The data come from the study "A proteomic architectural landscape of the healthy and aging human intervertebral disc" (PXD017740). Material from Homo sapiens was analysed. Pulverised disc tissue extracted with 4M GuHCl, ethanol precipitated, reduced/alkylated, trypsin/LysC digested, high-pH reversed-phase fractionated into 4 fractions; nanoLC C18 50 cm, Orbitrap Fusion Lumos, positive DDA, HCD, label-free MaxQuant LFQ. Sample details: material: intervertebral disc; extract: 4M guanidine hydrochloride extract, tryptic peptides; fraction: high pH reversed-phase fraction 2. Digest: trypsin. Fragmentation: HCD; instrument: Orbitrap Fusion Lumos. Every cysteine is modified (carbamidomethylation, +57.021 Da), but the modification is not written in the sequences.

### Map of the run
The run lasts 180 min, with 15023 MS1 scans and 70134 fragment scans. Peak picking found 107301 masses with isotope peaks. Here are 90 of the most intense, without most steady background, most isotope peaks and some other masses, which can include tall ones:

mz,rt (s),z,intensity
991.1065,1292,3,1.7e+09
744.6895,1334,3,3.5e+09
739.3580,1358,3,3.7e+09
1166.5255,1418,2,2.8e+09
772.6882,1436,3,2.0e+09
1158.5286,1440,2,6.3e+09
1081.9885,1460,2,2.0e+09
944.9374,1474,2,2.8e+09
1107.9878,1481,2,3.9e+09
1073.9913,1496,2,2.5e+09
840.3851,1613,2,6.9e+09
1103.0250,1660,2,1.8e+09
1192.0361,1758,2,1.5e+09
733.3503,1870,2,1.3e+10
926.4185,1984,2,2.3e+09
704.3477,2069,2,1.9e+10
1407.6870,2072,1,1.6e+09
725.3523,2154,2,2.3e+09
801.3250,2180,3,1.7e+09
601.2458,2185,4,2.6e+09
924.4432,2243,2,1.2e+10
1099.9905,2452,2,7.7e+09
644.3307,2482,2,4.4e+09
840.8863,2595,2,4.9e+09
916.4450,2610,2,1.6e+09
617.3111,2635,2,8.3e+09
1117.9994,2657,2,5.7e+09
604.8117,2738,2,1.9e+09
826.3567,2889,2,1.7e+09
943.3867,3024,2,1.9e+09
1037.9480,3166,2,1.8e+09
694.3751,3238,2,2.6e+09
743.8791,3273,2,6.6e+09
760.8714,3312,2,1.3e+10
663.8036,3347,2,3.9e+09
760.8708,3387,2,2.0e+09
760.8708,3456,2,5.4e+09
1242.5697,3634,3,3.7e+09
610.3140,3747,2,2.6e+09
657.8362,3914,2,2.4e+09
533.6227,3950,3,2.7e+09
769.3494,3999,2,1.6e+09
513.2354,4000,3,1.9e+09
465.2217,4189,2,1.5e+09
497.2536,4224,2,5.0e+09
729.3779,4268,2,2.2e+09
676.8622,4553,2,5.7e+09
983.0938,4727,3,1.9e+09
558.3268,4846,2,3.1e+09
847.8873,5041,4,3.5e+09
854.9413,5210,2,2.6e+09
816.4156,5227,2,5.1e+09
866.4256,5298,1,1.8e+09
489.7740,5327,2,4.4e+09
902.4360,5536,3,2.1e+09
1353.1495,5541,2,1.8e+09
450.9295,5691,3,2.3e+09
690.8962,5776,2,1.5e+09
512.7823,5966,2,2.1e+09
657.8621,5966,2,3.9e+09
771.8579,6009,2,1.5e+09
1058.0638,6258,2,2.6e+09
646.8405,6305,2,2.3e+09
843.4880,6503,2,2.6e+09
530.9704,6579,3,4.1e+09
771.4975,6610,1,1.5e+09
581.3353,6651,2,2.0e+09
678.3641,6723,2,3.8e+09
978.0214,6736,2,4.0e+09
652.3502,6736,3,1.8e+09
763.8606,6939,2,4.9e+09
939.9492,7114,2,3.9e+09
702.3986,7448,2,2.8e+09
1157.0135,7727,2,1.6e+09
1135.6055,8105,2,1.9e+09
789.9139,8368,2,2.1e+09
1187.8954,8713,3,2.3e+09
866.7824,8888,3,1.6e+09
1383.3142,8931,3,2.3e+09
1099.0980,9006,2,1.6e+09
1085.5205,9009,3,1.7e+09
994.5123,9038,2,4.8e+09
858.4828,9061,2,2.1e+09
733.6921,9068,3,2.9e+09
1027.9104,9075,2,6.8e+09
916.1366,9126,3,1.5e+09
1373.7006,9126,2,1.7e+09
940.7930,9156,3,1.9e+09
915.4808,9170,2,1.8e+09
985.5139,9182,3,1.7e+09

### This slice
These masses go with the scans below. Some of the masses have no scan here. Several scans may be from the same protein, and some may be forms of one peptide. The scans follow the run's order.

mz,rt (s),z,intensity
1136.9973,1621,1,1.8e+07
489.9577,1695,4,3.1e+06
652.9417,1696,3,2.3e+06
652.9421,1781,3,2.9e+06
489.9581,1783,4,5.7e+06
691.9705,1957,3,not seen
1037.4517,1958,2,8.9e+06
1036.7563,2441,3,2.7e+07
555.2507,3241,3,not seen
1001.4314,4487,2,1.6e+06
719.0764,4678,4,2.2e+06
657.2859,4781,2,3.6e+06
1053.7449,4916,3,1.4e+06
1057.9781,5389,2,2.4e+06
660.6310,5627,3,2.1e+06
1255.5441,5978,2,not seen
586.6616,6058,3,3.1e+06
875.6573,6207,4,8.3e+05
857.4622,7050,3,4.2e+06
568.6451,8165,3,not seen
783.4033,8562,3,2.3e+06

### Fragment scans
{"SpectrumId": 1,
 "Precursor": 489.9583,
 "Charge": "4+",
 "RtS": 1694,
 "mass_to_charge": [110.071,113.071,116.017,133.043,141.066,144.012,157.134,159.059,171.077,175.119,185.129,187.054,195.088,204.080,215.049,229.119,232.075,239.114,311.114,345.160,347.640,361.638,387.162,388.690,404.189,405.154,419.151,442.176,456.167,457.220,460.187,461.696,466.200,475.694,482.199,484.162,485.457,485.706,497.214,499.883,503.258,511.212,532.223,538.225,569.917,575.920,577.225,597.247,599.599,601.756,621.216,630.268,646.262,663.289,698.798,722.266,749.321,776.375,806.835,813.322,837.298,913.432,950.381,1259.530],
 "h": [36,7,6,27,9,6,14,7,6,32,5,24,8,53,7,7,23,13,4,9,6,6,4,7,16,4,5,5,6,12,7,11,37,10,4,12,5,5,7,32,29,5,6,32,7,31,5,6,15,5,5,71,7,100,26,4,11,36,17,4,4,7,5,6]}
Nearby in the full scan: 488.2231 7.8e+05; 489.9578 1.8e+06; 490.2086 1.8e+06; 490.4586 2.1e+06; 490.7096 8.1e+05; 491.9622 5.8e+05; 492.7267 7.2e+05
Possible peptides: {"CALN[Deamidated]THGCEHICVNDR": "high"}
Annotation:
175.119	y1
404.189	y3
503.258	y4
663.289	y5
776.375	y6
388.690	y6^2
913.432	y7
457.220	y7^2
601.756	y9^2
1259.530	y10
630.268	y10^2
698.798	y11^2
466.200	y11^3
749.321	y12^2
499.883	y12^3
806.835	y13^2
538.225	y13^3
575.920	y14^3
599.599	y15^3
232.075	b2
345.160	b3
460.187	b4
387.162	y3-NH3
646.262	y5-NH3
442.176	b4-H2O
133.043	a1
204.080	a2
485.457	precursor-H2O^4
485.706	precursor-NH3^4
157.134	int AL-CO
185.129	int AL
195.088	int HG
229.119	int LN[Deamidated]
239.114	int TH
456.167	int THGC
484.162	int HGCE
110.071	imm H

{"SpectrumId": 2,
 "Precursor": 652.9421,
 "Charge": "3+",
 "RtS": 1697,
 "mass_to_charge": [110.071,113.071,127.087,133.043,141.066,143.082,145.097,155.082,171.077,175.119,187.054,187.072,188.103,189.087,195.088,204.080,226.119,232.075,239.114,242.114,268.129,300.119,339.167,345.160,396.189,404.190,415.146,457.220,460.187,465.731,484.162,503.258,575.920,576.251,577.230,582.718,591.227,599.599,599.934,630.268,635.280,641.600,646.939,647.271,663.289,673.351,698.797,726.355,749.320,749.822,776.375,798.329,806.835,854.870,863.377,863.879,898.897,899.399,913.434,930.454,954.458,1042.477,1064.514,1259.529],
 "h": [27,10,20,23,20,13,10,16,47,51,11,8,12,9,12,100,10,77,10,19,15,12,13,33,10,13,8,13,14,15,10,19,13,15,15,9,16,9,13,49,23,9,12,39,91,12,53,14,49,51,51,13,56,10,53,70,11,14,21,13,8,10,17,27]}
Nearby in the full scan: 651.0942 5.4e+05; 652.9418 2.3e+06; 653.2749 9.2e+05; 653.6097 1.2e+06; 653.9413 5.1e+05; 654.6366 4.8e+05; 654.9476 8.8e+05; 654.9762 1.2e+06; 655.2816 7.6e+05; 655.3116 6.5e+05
Same neutral mass as scan 1, in a different charge state and at about the same time. Recurring here: that scan's y7^2, y10, y10^2, y11^2, y12^2, y13^2, y14^3 and y15^3.
Possible peptides: {"CALN[Deamidated]THGCEHICVNDR": "high"}
Annotation:
175.119	y1
404.190	y3
503.258	y4
663.289	y5
776.375	y6
913.434	y7
457.220	y7^2
1042.477	y8
1259.529	y10
630.268	y10^2
698.797	y11^2
749.320	y12^2
806.835	y13^2
863.377	y14^2
575.920	y14^3
898.897	y15^2
599.599	y15^3
232.075	b2
345.160	b3
460.187	b4
591.227	b10^2
798.329	y13-NH3^2
854.870	y14-NH3^2
582.718	b10-NH3^2
133.043	a1
204.080	a2
646.939	precursor-H2O^3
647.271	precursor-NH3^3
195.088	int HG
239.114	int TH
484.162	int HGCE
110.071	imm H
576.251	y14^3 iso1
599.934	y15^3 iso1
749.822	y12^2 iso1
863.879	y14^2 iso1
899.399	y15^2 iso1

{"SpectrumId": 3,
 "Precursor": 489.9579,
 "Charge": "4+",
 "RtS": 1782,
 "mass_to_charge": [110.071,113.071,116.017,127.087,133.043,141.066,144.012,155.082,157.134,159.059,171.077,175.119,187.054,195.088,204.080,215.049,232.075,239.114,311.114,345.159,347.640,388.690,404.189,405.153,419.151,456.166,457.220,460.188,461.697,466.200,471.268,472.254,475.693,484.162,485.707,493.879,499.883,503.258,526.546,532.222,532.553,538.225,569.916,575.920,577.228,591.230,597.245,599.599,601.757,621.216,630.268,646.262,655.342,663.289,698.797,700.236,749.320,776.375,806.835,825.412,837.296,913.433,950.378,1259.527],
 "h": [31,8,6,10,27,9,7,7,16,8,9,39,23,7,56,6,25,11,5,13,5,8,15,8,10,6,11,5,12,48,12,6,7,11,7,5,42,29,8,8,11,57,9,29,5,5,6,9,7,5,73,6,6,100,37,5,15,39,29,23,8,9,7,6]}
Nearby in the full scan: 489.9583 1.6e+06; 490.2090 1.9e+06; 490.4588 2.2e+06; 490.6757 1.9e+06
Same precursor as scan 1. Recurring here: that scan's y11^2, y11^3, y12^2, y12^3, y13^2, y13^3, y14^3 and y15^3.
Possible peptides: {"CALN[Deamidated]THGCEHICVNDR": "high"}
Annotation:
175.119	y1
404.189	y3
503.258	y4
663.289	y5
776.375	y6
388.690	y6^2
913.433	y7
457.220	y7^2
601.757	y9^2
1259.527	y10
630.268	y10^2
698.797	y11^2
466.200	y11^3
749.320	y12^2
499.883	y12^3
806.835	y13^2
538.225	y13^3
575.920	y14^3
599.599	y15^3
232.075	b2
345.159	b3
460.188	b4
591.230	b10^2
646.262	y5-NH3
133.043	a1
204.080	a2
485.707	precursor-NH3^4
195.088	int HG
239.114	int TH
456.166	int THGC
484.162	int HGCE
110.071	imm H

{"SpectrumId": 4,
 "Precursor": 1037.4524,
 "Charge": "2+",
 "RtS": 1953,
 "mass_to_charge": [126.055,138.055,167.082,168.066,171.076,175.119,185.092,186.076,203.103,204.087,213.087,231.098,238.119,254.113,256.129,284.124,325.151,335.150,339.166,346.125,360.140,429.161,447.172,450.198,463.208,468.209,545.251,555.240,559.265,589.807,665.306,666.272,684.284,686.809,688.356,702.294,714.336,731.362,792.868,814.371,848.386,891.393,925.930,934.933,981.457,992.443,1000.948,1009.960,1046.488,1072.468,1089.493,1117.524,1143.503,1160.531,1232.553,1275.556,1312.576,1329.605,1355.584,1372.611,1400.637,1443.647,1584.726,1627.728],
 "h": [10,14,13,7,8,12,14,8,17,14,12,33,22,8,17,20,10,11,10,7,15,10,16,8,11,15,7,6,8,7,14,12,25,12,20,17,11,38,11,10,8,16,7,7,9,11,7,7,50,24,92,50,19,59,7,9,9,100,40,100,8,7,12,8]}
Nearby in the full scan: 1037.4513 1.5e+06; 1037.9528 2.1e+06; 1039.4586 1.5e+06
Possible peptides: {"TEESPSAPDAPTCPK[Carbamyl]QCR": "fairly high"}
Annotation:
175.119	y1
335.150	y2
463.208	y3
731.362	y5
891.393	y6
992.443	y7
1089.493	y8
1160.531	y9
1275.556	y10
1372.611	y11
686.809	y11^2
1443.647	y12
1627.728	y14
814.371	y14^2
231.098	b2
360.140	b3
447.172	b4
702.294	b7
714.336	y5-NH3
1072.468	y8-NH3
1143.503	y9-NH3
1355.584	y11-NH3
213.087	b2-H2O
429.161	b4-H2O
684.284	b7-H2O
203.103	a2
167.082	int SP-H2O
185.092	int SP
238.119	int PSA-H2O
256.129	int PSA
284.124	int APD
346.125	int EES
468.209	int PSAPD

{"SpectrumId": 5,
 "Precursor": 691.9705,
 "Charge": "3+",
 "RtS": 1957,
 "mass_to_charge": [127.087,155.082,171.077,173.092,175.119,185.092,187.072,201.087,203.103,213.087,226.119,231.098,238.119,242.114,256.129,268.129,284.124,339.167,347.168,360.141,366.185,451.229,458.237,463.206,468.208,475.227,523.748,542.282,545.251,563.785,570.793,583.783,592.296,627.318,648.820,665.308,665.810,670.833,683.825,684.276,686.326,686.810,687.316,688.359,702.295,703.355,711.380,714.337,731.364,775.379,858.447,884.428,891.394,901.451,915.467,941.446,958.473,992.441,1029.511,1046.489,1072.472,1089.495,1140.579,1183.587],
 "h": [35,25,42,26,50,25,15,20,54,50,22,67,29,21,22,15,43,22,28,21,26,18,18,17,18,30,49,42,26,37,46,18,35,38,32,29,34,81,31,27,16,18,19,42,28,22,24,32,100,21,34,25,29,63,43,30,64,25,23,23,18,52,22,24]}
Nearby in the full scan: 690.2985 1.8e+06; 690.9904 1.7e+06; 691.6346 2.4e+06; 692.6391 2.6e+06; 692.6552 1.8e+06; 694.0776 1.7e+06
Same neutral mass as scan 4, at another charge and at about the same time. Shared peaks include scan 4's b7, y1, y3, y5, y6, y7, y8 and y11^2.
Possible peptides: {"TEESPSAPDAPTCPK[Carbamyl]QCR": "fairly high"}
Annotation:
175.119	y1
463.206	y3
731.364	y5
366.185	y5^2
891.394	y6
992.441	y7
1089.495	y8
545.251	y8^2
686.810	y11^2
231.098	b2
360.141	b3
702.295	b7
714.337	y5-NH3
1072.472	y8-NH3
213.087	b2-H2O
203.103	a2
238.119	int PSA-H2O
256.129	int PSA
284.124	int APD
468.208	int PSAPD
687.316	y11^2 iso1

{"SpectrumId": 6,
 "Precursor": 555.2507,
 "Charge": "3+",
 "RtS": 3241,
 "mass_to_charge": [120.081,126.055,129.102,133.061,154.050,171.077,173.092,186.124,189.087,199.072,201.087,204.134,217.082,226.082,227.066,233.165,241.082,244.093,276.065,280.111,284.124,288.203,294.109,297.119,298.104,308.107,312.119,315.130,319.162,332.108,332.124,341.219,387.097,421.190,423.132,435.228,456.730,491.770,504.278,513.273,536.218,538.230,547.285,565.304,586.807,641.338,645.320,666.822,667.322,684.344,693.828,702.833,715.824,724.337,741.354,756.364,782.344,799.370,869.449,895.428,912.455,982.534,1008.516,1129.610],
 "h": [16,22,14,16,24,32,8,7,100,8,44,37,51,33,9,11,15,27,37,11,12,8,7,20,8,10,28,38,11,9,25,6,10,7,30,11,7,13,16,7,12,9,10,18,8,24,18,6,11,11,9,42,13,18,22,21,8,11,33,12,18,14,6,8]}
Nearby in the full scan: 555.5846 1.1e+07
Possible peptides: {"SEDCFILDHGK[Carbamyl]DGK": "medium"}
Annotation:
204.134	y2
319.162	y3
547.285	y5
684.344	y6
799.370	y7
912.455	y8
456.730	y8^2
513.273	y9^2
586.807	y10^2
666.822	y11^2
724.337	y12^2
217.082	b2
332.108	b3
129.102	y1-H2O
186.124	y2-H2O
667.322	y6-NH3
782.344	y7-NH3
895.428	y8-NH3
1008.516	y9-NH3
715.824	y12-NH3^2
199.072	b2-H2O
189.087	a2
421.190	int CFI
423.132	int DCF
536.218	int DCFI
120.081	imm F

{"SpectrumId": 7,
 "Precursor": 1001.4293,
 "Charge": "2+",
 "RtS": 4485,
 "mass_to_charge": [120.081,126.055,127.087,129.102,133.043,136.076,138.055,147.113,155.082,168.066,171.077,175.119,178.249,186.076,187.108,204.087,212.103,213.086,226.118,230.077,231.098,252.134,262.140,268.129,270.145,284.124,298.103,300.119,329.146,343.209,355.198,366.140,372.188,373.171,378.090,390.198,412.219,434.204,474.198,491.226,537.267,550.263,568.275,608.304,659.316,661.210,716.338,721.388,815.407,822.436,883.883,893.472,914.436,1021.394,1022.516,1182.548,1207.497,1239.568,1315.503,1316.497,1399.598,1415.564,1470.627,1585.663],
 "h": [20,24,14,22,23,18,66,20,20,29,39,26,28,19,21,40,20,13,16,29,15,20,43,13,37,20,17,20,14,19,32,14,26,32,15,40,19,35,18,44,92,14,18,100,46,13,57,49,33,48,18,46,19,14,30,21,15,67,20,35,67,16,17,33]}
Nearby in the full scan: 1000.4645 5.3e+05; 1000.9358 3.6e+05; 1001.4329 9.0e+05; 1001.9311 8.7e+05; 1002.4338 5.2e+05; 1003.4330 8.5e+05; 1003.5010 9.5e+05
Possible peptides: {"VSTEDACGCEATLAFQDK": "high"}
Annotation:
147.113	y1
262.140	y2
390.198	y3
537.267	y4
608.304	y5
721.388	y6
822.436	y7
893.472	y8
1022.516	y9
1182.548	y10
1239.568	y11
1399.598	y12
1470.627	y13
1585.663	y14
187.108	b2
129.102	y1-H2O
372.188	y3-H2O
373.171	y3-NH3
270.145	b3-H2O
213.086	int TE-H2O
231.098	int TE
378.090	int CGC
120.081	imm F
133.043	imm C(cam)

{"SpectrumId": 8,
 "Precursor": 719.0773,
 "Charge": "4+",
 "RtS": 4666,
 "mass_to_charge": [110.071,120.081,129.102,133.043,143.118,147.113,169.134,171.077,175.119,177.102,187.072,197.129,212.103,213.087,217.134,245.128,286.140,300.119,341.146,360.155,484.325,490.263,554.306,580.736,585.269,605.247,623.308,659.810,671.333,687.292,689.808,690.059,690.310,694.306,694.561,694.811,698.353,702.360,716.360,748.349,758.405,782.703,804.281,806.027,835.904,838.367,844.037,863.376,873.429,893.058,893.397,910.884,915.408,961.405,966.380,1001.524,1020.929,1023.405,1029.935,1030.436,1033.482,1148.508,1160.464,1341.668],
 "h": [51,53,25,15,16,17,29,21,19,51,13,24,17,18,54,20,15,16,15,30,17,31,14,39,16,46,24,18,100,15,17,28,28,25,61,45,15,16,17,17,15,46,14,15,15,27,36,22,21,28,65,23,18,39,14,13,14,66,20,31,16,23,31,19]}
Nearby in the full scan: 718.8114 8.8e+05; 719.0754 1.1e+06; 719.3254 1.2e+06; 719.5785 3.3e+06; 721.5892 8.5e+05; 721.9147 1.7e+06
Possible peptides: {"VPFDAATLHTSTAMAAQHGMDDDGTGQK": "fairly high"}
Annotation:
147.113	y1
490.263	y5
966.380	y9
1023.405	y10
1160.464	y11
580.736	y11^2
910.884	y18^2
961.405	y19^2
1029.935	y20^2
844.037	y25^3
893.058	y26^3
694.306	y27^4
197.129	b2
129.102	y1-H2O
1020.929	y20-H2O^2
169.134	a2
360.155	int PFD
110.071	imm H
120.081	imm F
694.561	y27^4 iso1
694.811	y27^4 iso2
893.397	y26^3 iso1
1030.436	y20^2 iso1

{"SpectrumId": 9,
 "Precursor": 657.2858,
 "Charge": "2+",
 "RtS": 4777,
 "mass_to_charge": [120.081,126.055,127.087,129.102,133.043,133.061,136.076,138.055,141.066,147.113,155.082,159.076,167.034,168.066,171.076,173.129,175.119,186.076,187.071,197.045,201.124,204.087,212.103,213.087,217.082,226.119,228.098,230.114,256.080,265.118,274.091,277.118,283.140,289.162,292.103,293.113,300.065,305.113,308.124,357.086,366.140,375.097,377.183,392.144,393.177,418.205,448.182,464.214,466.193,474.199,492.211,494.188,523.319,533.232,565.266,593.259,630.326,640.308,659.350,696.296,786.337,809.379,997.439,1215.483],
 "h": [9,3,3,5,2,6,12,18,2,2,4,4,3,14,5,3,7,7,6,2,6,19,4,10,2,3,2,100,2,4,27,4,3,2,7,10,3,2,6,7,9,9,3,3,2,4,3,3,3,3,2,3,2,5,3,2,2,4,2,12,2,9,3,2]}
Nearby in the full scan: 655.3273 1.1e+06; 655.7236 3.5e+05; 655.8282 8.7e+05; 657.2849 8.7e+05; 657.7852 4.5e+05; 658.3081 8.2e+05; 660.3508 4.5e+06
Possible peptides: {"GESGYVASEGFPN": "high"}
Annotation:
133.061	y1
230.114	y2
377.183	y3
187.071	b2
494.188	b5
593.259	b6
212.103	y2-H2O
213.087	y2-NH3
159.076	a2
466.193	a5
565.266	a6
308.124	int SGY
120.081	imm F
136.076	imm Y

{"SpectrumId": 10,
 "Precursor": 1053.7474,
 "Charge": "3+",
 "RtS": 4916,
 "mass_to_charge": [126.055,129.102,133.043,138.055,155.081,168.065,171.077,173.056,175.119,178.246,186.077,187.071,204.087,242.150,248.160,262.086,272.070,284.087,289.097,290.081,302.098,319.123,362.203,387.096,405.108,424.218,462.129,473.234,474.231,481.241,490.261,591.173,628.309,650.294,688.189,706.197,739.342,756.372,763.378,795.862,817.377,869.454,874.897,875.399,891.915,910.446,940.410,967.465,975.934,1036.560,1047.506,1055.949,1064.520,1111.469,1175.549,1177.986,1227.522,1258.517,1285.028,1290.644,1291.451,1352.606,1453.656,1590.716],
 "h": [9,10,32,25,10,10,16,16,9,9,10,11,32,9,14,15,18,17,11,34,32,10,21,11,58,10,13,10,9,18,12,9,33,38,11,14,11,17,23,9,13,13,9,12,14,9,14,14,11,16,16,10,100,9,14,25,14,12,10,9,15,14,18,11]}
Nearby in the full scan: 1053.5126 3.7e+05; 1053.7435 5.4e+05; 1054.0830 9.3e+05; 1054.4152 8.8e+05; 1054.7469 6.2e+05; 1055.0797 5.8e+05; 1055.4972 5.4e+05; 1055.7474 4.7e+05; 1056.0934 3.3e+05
Possible peptides: {"DGECEDVDECAMGTHTCQPGFLCQNTK": "high"}
Annotation:
248.160	y2
362.203	y3
490.261	y4
650.294	y5
763.378	y6
910.446	y7
967.465	y8
1064.520	y9
1352.606	y11
1453.656	y12
1590.716	y13
795.862	y13^2
874.897	y15^2
940.410	y16^2
975.934	y17^2
1055.949	y18^2
1177.986	y20^2
1227.522	y21^2
1285.028	y22^2
173.056	b2
302.098	b3
462.129	b4
591.173	b5
706.197	b6
129.102	y1-H2O
473.234	y4-NH3
1175.549	y10-NH3
1111.469	y19-H2O^2
284.087	b3-H2O
688.189	b6-H2O
155.081	int PG
187.071	int GE
262.086	int TC
272.070	int EC-H2O
289.097	int CQ
290.081	int EC
387.096	int CED-H2O
405.108	int CED
133.043	imm C(cam)
875.399	y15^2 iso1

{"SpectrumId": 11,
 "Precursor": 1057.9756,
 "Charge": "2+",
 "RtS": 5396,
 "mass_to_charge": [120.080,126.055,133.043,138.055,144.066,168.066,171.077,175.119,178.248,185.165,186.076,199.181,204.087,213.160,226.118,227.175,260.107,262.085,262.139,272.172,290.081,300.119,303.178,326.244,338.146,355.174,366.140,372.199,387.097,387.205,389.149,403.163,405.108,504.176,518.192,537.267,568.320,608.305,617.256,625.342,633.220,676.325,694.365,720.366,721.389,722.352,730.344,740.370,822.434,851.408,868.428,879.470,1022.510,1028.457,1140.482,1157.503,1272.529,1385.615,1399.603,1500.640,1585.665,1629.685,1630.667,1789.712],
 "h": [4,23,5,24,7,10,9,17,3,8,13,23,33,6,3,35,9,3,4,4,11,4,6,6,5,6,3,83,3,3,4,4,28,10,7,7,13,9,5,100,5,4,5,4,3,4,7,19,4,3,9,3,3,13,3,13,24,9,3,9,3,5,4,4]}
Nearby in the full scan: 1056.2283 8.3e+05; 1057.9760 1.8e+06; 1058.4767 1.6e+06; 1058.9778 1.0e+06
Relative to scan 7, this peptide measures about 113.09 Da heavier. The peaks in common include that scan's y2, y4, y5, y6, y7, y9, y12 and y14.
Possible peptides: {"LVSTEDACGCEATLAFQDK": "fairly high"}
Annotation:
262.139	y2
537.267	y4
608.305	y5
721.389	y6
822.434	y7
1022.510	y9
1399.603	y12
1585.665	y14
213.160	b2
185.165	a2
120.080	imm F
133.043	imm C(cam)

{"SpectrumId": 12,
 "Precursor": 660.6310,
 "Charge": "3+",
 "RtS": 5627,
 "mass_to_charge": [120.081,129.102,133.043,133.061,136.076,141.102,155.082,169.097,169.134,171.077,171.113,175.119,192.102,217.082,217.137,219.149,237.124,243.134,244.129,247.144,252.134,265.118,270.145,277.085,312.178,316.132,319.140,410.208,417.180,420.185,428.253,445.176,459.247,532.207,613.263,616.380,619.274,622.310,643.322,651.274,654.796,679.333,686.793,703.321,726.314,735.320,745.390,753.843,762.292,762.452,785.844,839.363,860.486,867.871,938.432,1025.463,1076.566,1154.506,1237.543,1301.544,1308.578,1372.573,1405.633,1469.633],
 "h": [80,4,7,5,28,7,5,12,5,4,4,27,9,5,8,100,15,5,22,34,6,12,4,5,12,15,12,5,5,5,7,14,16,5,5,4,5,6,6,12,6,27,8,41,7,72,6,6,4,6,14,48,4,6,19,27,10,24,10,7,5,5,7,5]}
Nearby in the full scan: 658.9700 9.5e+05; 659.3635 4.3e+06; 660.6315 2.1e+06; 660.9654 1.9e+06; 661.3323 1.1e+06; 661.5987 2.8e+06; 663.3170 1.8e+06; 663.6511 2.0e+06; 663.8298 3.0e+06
Possible peptides: {"FVYTPAM[Oxidation]ESVCGYFHR": "high"}
Annotation:
175.119	y1
312.178	y2
459.247	y3
622.310	y4
839.363	y6
420.185	y6^2
938.432	y7
1025.463	y8
1154.506	y9
651.274	y10^2
1372.573	y11
686.793	y11^2
1469.633	y12
735.320	y12^2
785.844	y13^2
247.144	b2
410.208	b3
1301.544	b11
1237.543	y10-CH4SO
619.274	y10-CH4SO^2
1308.578	y11-CH4SO
654.796	y11-CH4SO^2
1405.633	y12-CH4SO
703.321	y12-CH4SO^2
726.314	y12-H2O^2
753.843	y13-CH4SO^2
219.149	a2
141.102	int PA-CO
169.097	int PA
217.082	int ES
237.124	int YT-CO
252.134	int TPA-H2O
265.118	int YT
270.145	int TPA
277.085	int M[Oxidation]E
316.132	int PAM[Oxidation]
417.180	int TPAM[Oxidation]
445.176	int PAM[Oxidation]E
532.207	int PAM[Oxidation]ES
120.081	imm F
133.043	imm C(cam)
136.076	imm Y

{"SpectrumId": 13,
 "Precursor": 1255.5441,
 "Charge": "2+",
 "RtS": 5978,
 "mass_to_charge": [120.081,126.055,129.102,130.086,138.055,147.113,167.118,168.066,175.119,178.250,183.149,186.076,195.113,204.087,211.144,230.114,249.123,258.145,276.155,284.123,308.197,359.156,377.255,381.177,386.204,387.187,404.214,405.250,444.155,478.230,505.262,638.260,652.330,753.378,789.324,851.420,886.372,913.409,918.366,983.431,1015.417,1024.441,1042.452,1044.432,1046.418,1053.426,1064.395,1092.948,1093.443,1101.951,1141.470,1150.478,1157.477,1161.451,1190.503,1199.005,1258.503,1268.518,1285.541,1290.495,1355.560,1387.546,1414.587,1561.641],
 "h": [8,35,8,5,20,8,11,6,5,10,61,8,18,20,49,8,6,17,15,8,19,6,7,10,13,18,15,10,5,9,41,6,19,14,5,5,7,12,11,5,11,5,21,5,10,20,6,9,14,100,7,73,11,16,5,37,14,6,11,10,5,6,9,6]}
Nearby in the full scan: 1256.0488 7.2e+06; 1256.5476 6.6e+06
Possible peptides: {"LPPPPGECTFEQDECTFTQEK": "high"}
Annotation:
147.113	y1
276.155	y2
404.214	y3
505.262	y4
652.330	y5
753.378	y6
913.409	y7
1042.452	y8
1157.477	y9
1285.541	y10
1414.587	y11
1561.641	y12
1053.426	y17^2
1101.951	y18^2
1150.478	y19^2
1199.005	y20^2
211.144	b2
308.197	b3
405.250	b4
129.102	y1-H2O
130.086	y1-NH3
258.145	y2-H2O
386.204	y3-H2O
387.187	y3-NH3
1024.441	y8-H2O
1268.518	y10-NH3
1092.948	y18-H2O^2
1093.443	y18-NH3^2
1141.470	y19-H2O^2
183.149	a2
377.255	a4
167.118	int PP-CO
195.113	int PP
230.114	int TQ
249.123	int TF
284.123	int PGE
359.156	int TQE
381.177	int PPGE
444.155	int PGEC
478.230	int TFTQ
638.260	int PPPGEC
120.081	imm F

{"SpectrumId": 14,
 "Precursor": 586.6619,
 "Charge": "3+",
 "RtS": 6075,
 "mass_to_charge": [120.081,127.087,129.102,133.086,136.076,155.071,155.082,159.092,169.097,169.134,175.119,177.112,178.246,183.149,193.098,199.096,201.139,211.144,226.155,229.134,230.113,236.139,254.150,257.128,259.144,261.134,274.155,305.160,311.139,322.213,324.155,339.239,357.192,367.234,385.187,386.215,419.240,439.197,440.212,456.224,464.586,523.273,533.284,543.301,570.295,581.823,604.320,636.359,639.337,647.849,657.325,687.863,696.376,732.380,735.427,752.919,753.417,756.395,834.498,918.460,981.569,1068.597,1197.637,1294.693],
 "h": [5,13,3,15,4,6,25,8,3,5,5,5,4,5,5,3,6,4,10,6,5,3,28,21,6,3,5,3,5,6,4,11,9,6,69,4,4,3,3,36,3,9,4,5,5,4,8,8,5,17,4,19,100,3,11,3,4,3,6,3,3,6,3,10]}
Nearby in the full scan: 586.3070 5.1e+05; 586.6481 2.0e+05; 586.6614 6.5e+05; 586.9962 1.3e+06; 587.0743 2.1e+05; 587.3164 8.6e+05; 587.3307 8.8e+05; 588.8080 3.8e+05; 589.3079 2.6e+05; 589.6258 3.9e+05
Possible peptides: {"GPVLPPESFVVLHRPN": "high"}
Annotation:
230.113	y2
386.215	y3
523.273	y4
636.359	y5
735.427	y6
834.498	y7
981.569	y8
1068.597	y9
1197.637	y10
1294.693	y11
647.849	y11^2
696.376	y12^2
752.919	y13^2
155.082	b2
254.150	b3
367.234	b4
639.337	y11-NH3^2
687.863	y12-NH3^2
236.139	b3-H2O
127.087	a2
226.155	a3
339.239	a4
183.149	int LP-CO
211.144	int LP
324.155	int PPE
657.325	int PPESFV
120.081	imm F
753.417	y13^2 iso1

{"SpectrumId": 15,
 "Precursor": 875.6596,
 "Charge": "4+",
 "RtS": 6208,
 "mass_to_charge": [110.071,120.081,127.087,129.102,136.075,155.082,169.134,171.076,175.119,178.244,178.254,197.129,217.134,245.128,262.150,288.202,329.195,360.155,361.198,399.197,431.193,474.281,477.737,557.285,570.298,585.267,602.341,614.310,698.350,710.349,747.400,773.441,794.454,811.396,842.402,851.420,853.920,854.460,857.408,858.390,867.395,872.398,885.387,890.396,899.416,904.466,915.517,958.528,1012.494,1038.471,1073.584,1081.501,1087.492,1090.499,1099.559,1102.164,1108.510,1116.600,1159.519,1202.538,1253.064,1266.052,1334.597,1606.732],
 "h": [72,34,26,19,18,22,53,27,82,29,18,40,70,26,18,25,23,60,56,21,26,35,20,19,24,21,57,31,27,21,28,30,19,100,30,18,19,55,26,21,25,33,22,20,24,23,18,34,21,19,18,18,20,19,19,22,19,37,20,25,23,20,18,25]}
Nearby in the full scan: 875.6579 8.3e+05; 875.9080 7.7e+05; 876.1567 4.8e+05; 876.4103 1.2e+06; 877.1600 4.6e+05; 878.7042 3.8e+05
Possible peptides: none found

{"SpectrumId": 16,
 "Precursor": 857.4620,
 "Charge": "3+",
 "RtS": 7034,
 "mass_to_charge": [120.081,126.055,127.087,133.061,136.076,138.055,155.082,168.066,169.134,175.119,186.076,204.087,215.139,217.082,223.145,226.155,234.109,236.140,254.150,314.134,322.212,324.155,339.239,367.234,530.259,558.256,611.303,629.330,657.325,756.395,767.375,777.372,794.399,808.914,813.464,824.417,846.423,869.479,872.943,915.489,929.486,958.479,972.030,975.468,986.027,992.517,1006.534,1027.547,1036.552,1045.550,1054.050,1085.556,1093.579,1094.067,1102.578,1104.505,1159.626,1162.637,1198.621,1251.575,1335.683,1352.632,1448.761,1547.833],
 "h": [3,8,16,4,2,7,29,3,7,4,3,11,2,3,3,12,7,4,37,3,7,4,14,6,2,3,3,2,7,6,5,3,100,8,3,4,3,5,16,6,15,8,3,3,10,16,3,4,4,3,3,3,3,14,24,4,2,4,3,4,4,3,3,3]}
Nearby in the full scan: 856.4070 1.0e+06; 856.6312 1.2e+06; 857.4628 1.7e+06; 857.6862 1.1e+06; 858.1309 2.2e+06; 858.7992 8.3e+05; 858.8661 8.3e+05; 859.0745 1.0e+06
Compared with scan 14, this peptide measures about 812.40 Da heavier. Recurring here: that scan's b2, b3 and b4. Shifted by that mass, divided by the ion's charge: that scan's y3 to 1198.621 (y10 here), y4 to 1335.683 (y11 here), y5 to 1448.761 (y12 here), y6 to 1547.833 (y13 here), y11^2 to 1054.050 (y18^2 here).
Possible peptides: {"GPVLPPESFVVLHRPNQDQILTN": "high"}
Annotation:
133.061	y1
234.109	y2
1198.621	y10
1335.683	y11
1448.761	y12
1547.833	y13
1054.050	y18^2
1102.578	y19^2
155.082	b2
254.150	b3
367.234	b4
813.464	b15^2
217.082	y2-NH3
1093.579	y19-H2O^2
1094.067	y19-NH3^2
236.140	b3-H2O
127.087	a2
226.155	a3
339.239	a4
314.134	int PES
324.155	int PPE
558.256	int PPESF
657.325	int PPESFV
120.081	imm F

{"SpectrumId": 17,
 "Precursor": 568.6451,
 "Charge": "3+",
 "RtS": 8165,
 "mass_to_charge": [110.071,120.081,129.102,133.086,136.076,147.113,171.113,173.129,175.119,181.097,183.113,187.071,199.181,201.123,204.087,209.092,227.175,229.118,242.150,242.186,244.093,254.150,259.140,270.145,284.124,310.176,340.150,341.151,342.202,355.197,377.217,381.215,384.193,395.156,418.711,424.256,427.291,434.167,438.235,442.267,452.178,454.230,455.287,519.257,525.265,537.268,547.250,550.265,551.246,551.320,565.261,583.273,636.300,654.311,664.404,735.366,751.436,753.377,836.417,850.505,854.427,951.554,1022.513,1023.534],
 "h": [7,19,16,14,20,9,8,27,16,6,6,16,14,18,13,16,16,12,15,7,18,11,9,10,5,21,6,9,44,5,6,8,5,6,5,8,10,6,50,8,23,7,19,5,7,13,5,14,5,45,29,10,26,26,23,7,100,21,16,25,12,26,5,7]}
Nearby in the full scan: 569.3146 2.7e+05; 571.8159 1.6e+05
Possible peptides: {"EPGEGLAVTVSLIGAYK": "high"}
Annotation:
147.113	y1
310.176	y2
381.215	y3
438.235	y4
551.320	y5
664.404	y6
751.436	y7
850.505	y8
951.554	y9
284.124	b3
583.273	b6
654.311	b7
753.377	b8
854.427	b9
129.102	y1-H2O
209.092	b2-H2O
395.156	b4-H2O
452.178	b5-H2O
565.261	b6-H2O
636.300	b7-H2O
735.366	b8-H2O
836.417	b9-H2O
1022.513	b11-H2O
171.113	int GL
173.129	int VT-CO
183.113	int VT-H2O
187.071	int GE
199.181	int LI-CO
201.123	int VT
227.175	int LI
242.150	int GLA
244.093	int GEG
454.230	int PGEGL
525.265	int PGEGLA
136.076	imm Y

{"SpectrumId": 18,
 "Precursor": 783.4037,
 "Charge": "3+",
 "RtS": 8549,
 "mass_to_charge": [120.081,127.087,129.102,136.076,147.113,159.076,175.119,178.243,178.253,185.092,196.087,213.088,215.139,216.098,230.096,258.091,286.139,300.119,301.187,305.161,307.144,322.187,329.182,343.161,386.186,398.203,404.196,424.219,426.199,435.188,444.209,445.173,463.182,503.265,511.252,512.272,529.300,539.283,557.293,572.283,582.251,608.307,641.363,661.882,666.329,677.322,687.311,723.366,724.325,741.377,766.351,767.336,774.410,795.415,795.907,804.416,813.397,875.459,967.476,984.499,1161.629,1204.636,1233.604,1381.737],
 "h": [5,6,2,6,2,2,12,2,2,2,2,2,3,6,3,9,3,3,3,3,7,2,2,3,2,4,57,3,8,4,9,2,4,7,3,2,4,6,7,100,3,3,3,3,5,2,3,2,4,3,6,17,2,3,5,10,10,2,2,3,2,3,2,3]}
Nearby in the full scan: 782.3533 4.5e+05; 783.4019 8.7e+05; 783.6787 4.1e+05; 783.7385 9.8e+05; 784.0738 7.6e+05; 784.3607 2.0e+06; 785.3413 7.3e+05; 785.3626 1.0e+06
Possible peptides: {"TGGLDLPSPPTGASLK[Carbamyl]FYVPCK": "fairly high"}
Annotation:
147.113	y1
307.144	y2
404.196	y3
503.265	y4
666.329	y5
813.397	y6
984.499	y7
804.416	y14^2
159.076	b2
216.098	b3
329.182	b4
444.209	b5
557.293	b6
741.377	b8
129.102	y1-H2O
386.186	y3-H2O
967.476	y7-NH3
795.415	y14-H2O^2
795.907	y14-NH3^2
426.199	b5-H2O
539.283	b6-H2O
723.366	b8-H2O
1233.604	b14-H2O
301.187	a4
529.300	a6
185.092	int PS
230.096	int PC-CO
258.091	int PC
286.139	int GLD
343.161	int GGLD
424.219	int PPTGA
511.252	int PPTGAS
120.081	imm F
136.076	imm Y

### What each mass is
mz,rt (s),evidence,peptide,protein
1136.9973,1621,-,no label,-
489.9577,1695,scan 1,CALN[Deamidated]THGCEHICVNDR,MATN3
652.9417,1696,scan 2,CALN[Deamidated]THGCEHICVNDR,MATN3
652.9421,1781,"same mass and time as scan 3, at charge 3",CALN[Deamidated]THGCEHICVNDR,MATN3
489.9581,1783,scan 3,CALN[Deamidated]THGCEHICVNDR,MATN3
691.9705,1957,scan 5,TEESPSAPDAPTCPK[Carbamyl]QCR,PCOLCE
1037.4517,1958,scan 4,TEESPSAPDAPTCPK[Carbamyl]QCR,PCOLCE
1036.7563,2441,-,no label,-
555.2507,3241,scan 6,SEDCFILDHGK[Carbamyl]DGK (uncertain),"GSN, if the peptide is right"
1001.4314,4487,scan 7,VSTEDACGCEATLAFQDK,MATN3
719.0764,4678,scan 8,VPFDAATLHTSTAMAAQHGMDDDGTGQK,GSN
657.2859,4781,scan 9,GESGYVASEGFPN,PCOLCE
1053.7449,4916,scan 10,DGECEDVDECAMGTHTCQPGFLCQNTK,FBLN2
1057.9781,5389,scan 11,LVSTEDACGCEATLAFQDK,MATN3
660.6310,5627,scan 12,FVYTPAM[Oxidation]ESVCGYFHR,TIMP1
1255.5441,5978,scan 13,LPPPPGECTFEQDECTFTQEK,MAMDC2
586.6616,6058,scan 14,GPVLPPESFVVLHRPN,PCOLCE
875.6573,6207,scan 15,no label,-
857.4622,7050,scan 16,GPVLPPESFVVLHRPNQDQILTN,PCOLCE
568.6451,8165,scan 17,EPGEGLAVTVSLIGAYK,PCOLCE
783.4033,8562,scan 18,TGGLDLPSPPTGASLK[Carbamyl]FYVPCK,PCOLCE

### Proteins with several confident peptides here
- Scans 1, 2, 3, 7 and 11: 3 peptides of Matrilin-3 (MATN3, O15232). These scans cover residues 310-325 and 439-457 of its 486 residues.
- Scans 4, 5, 9, 14, 16, 17 and 18: 6 peptides of Procollagen C-endopeptidase enhancer 1 (PCOLCE, Q15113). These scans cover residues 43-55, 306-323, 349-387 and 409-431 of its 449 residues.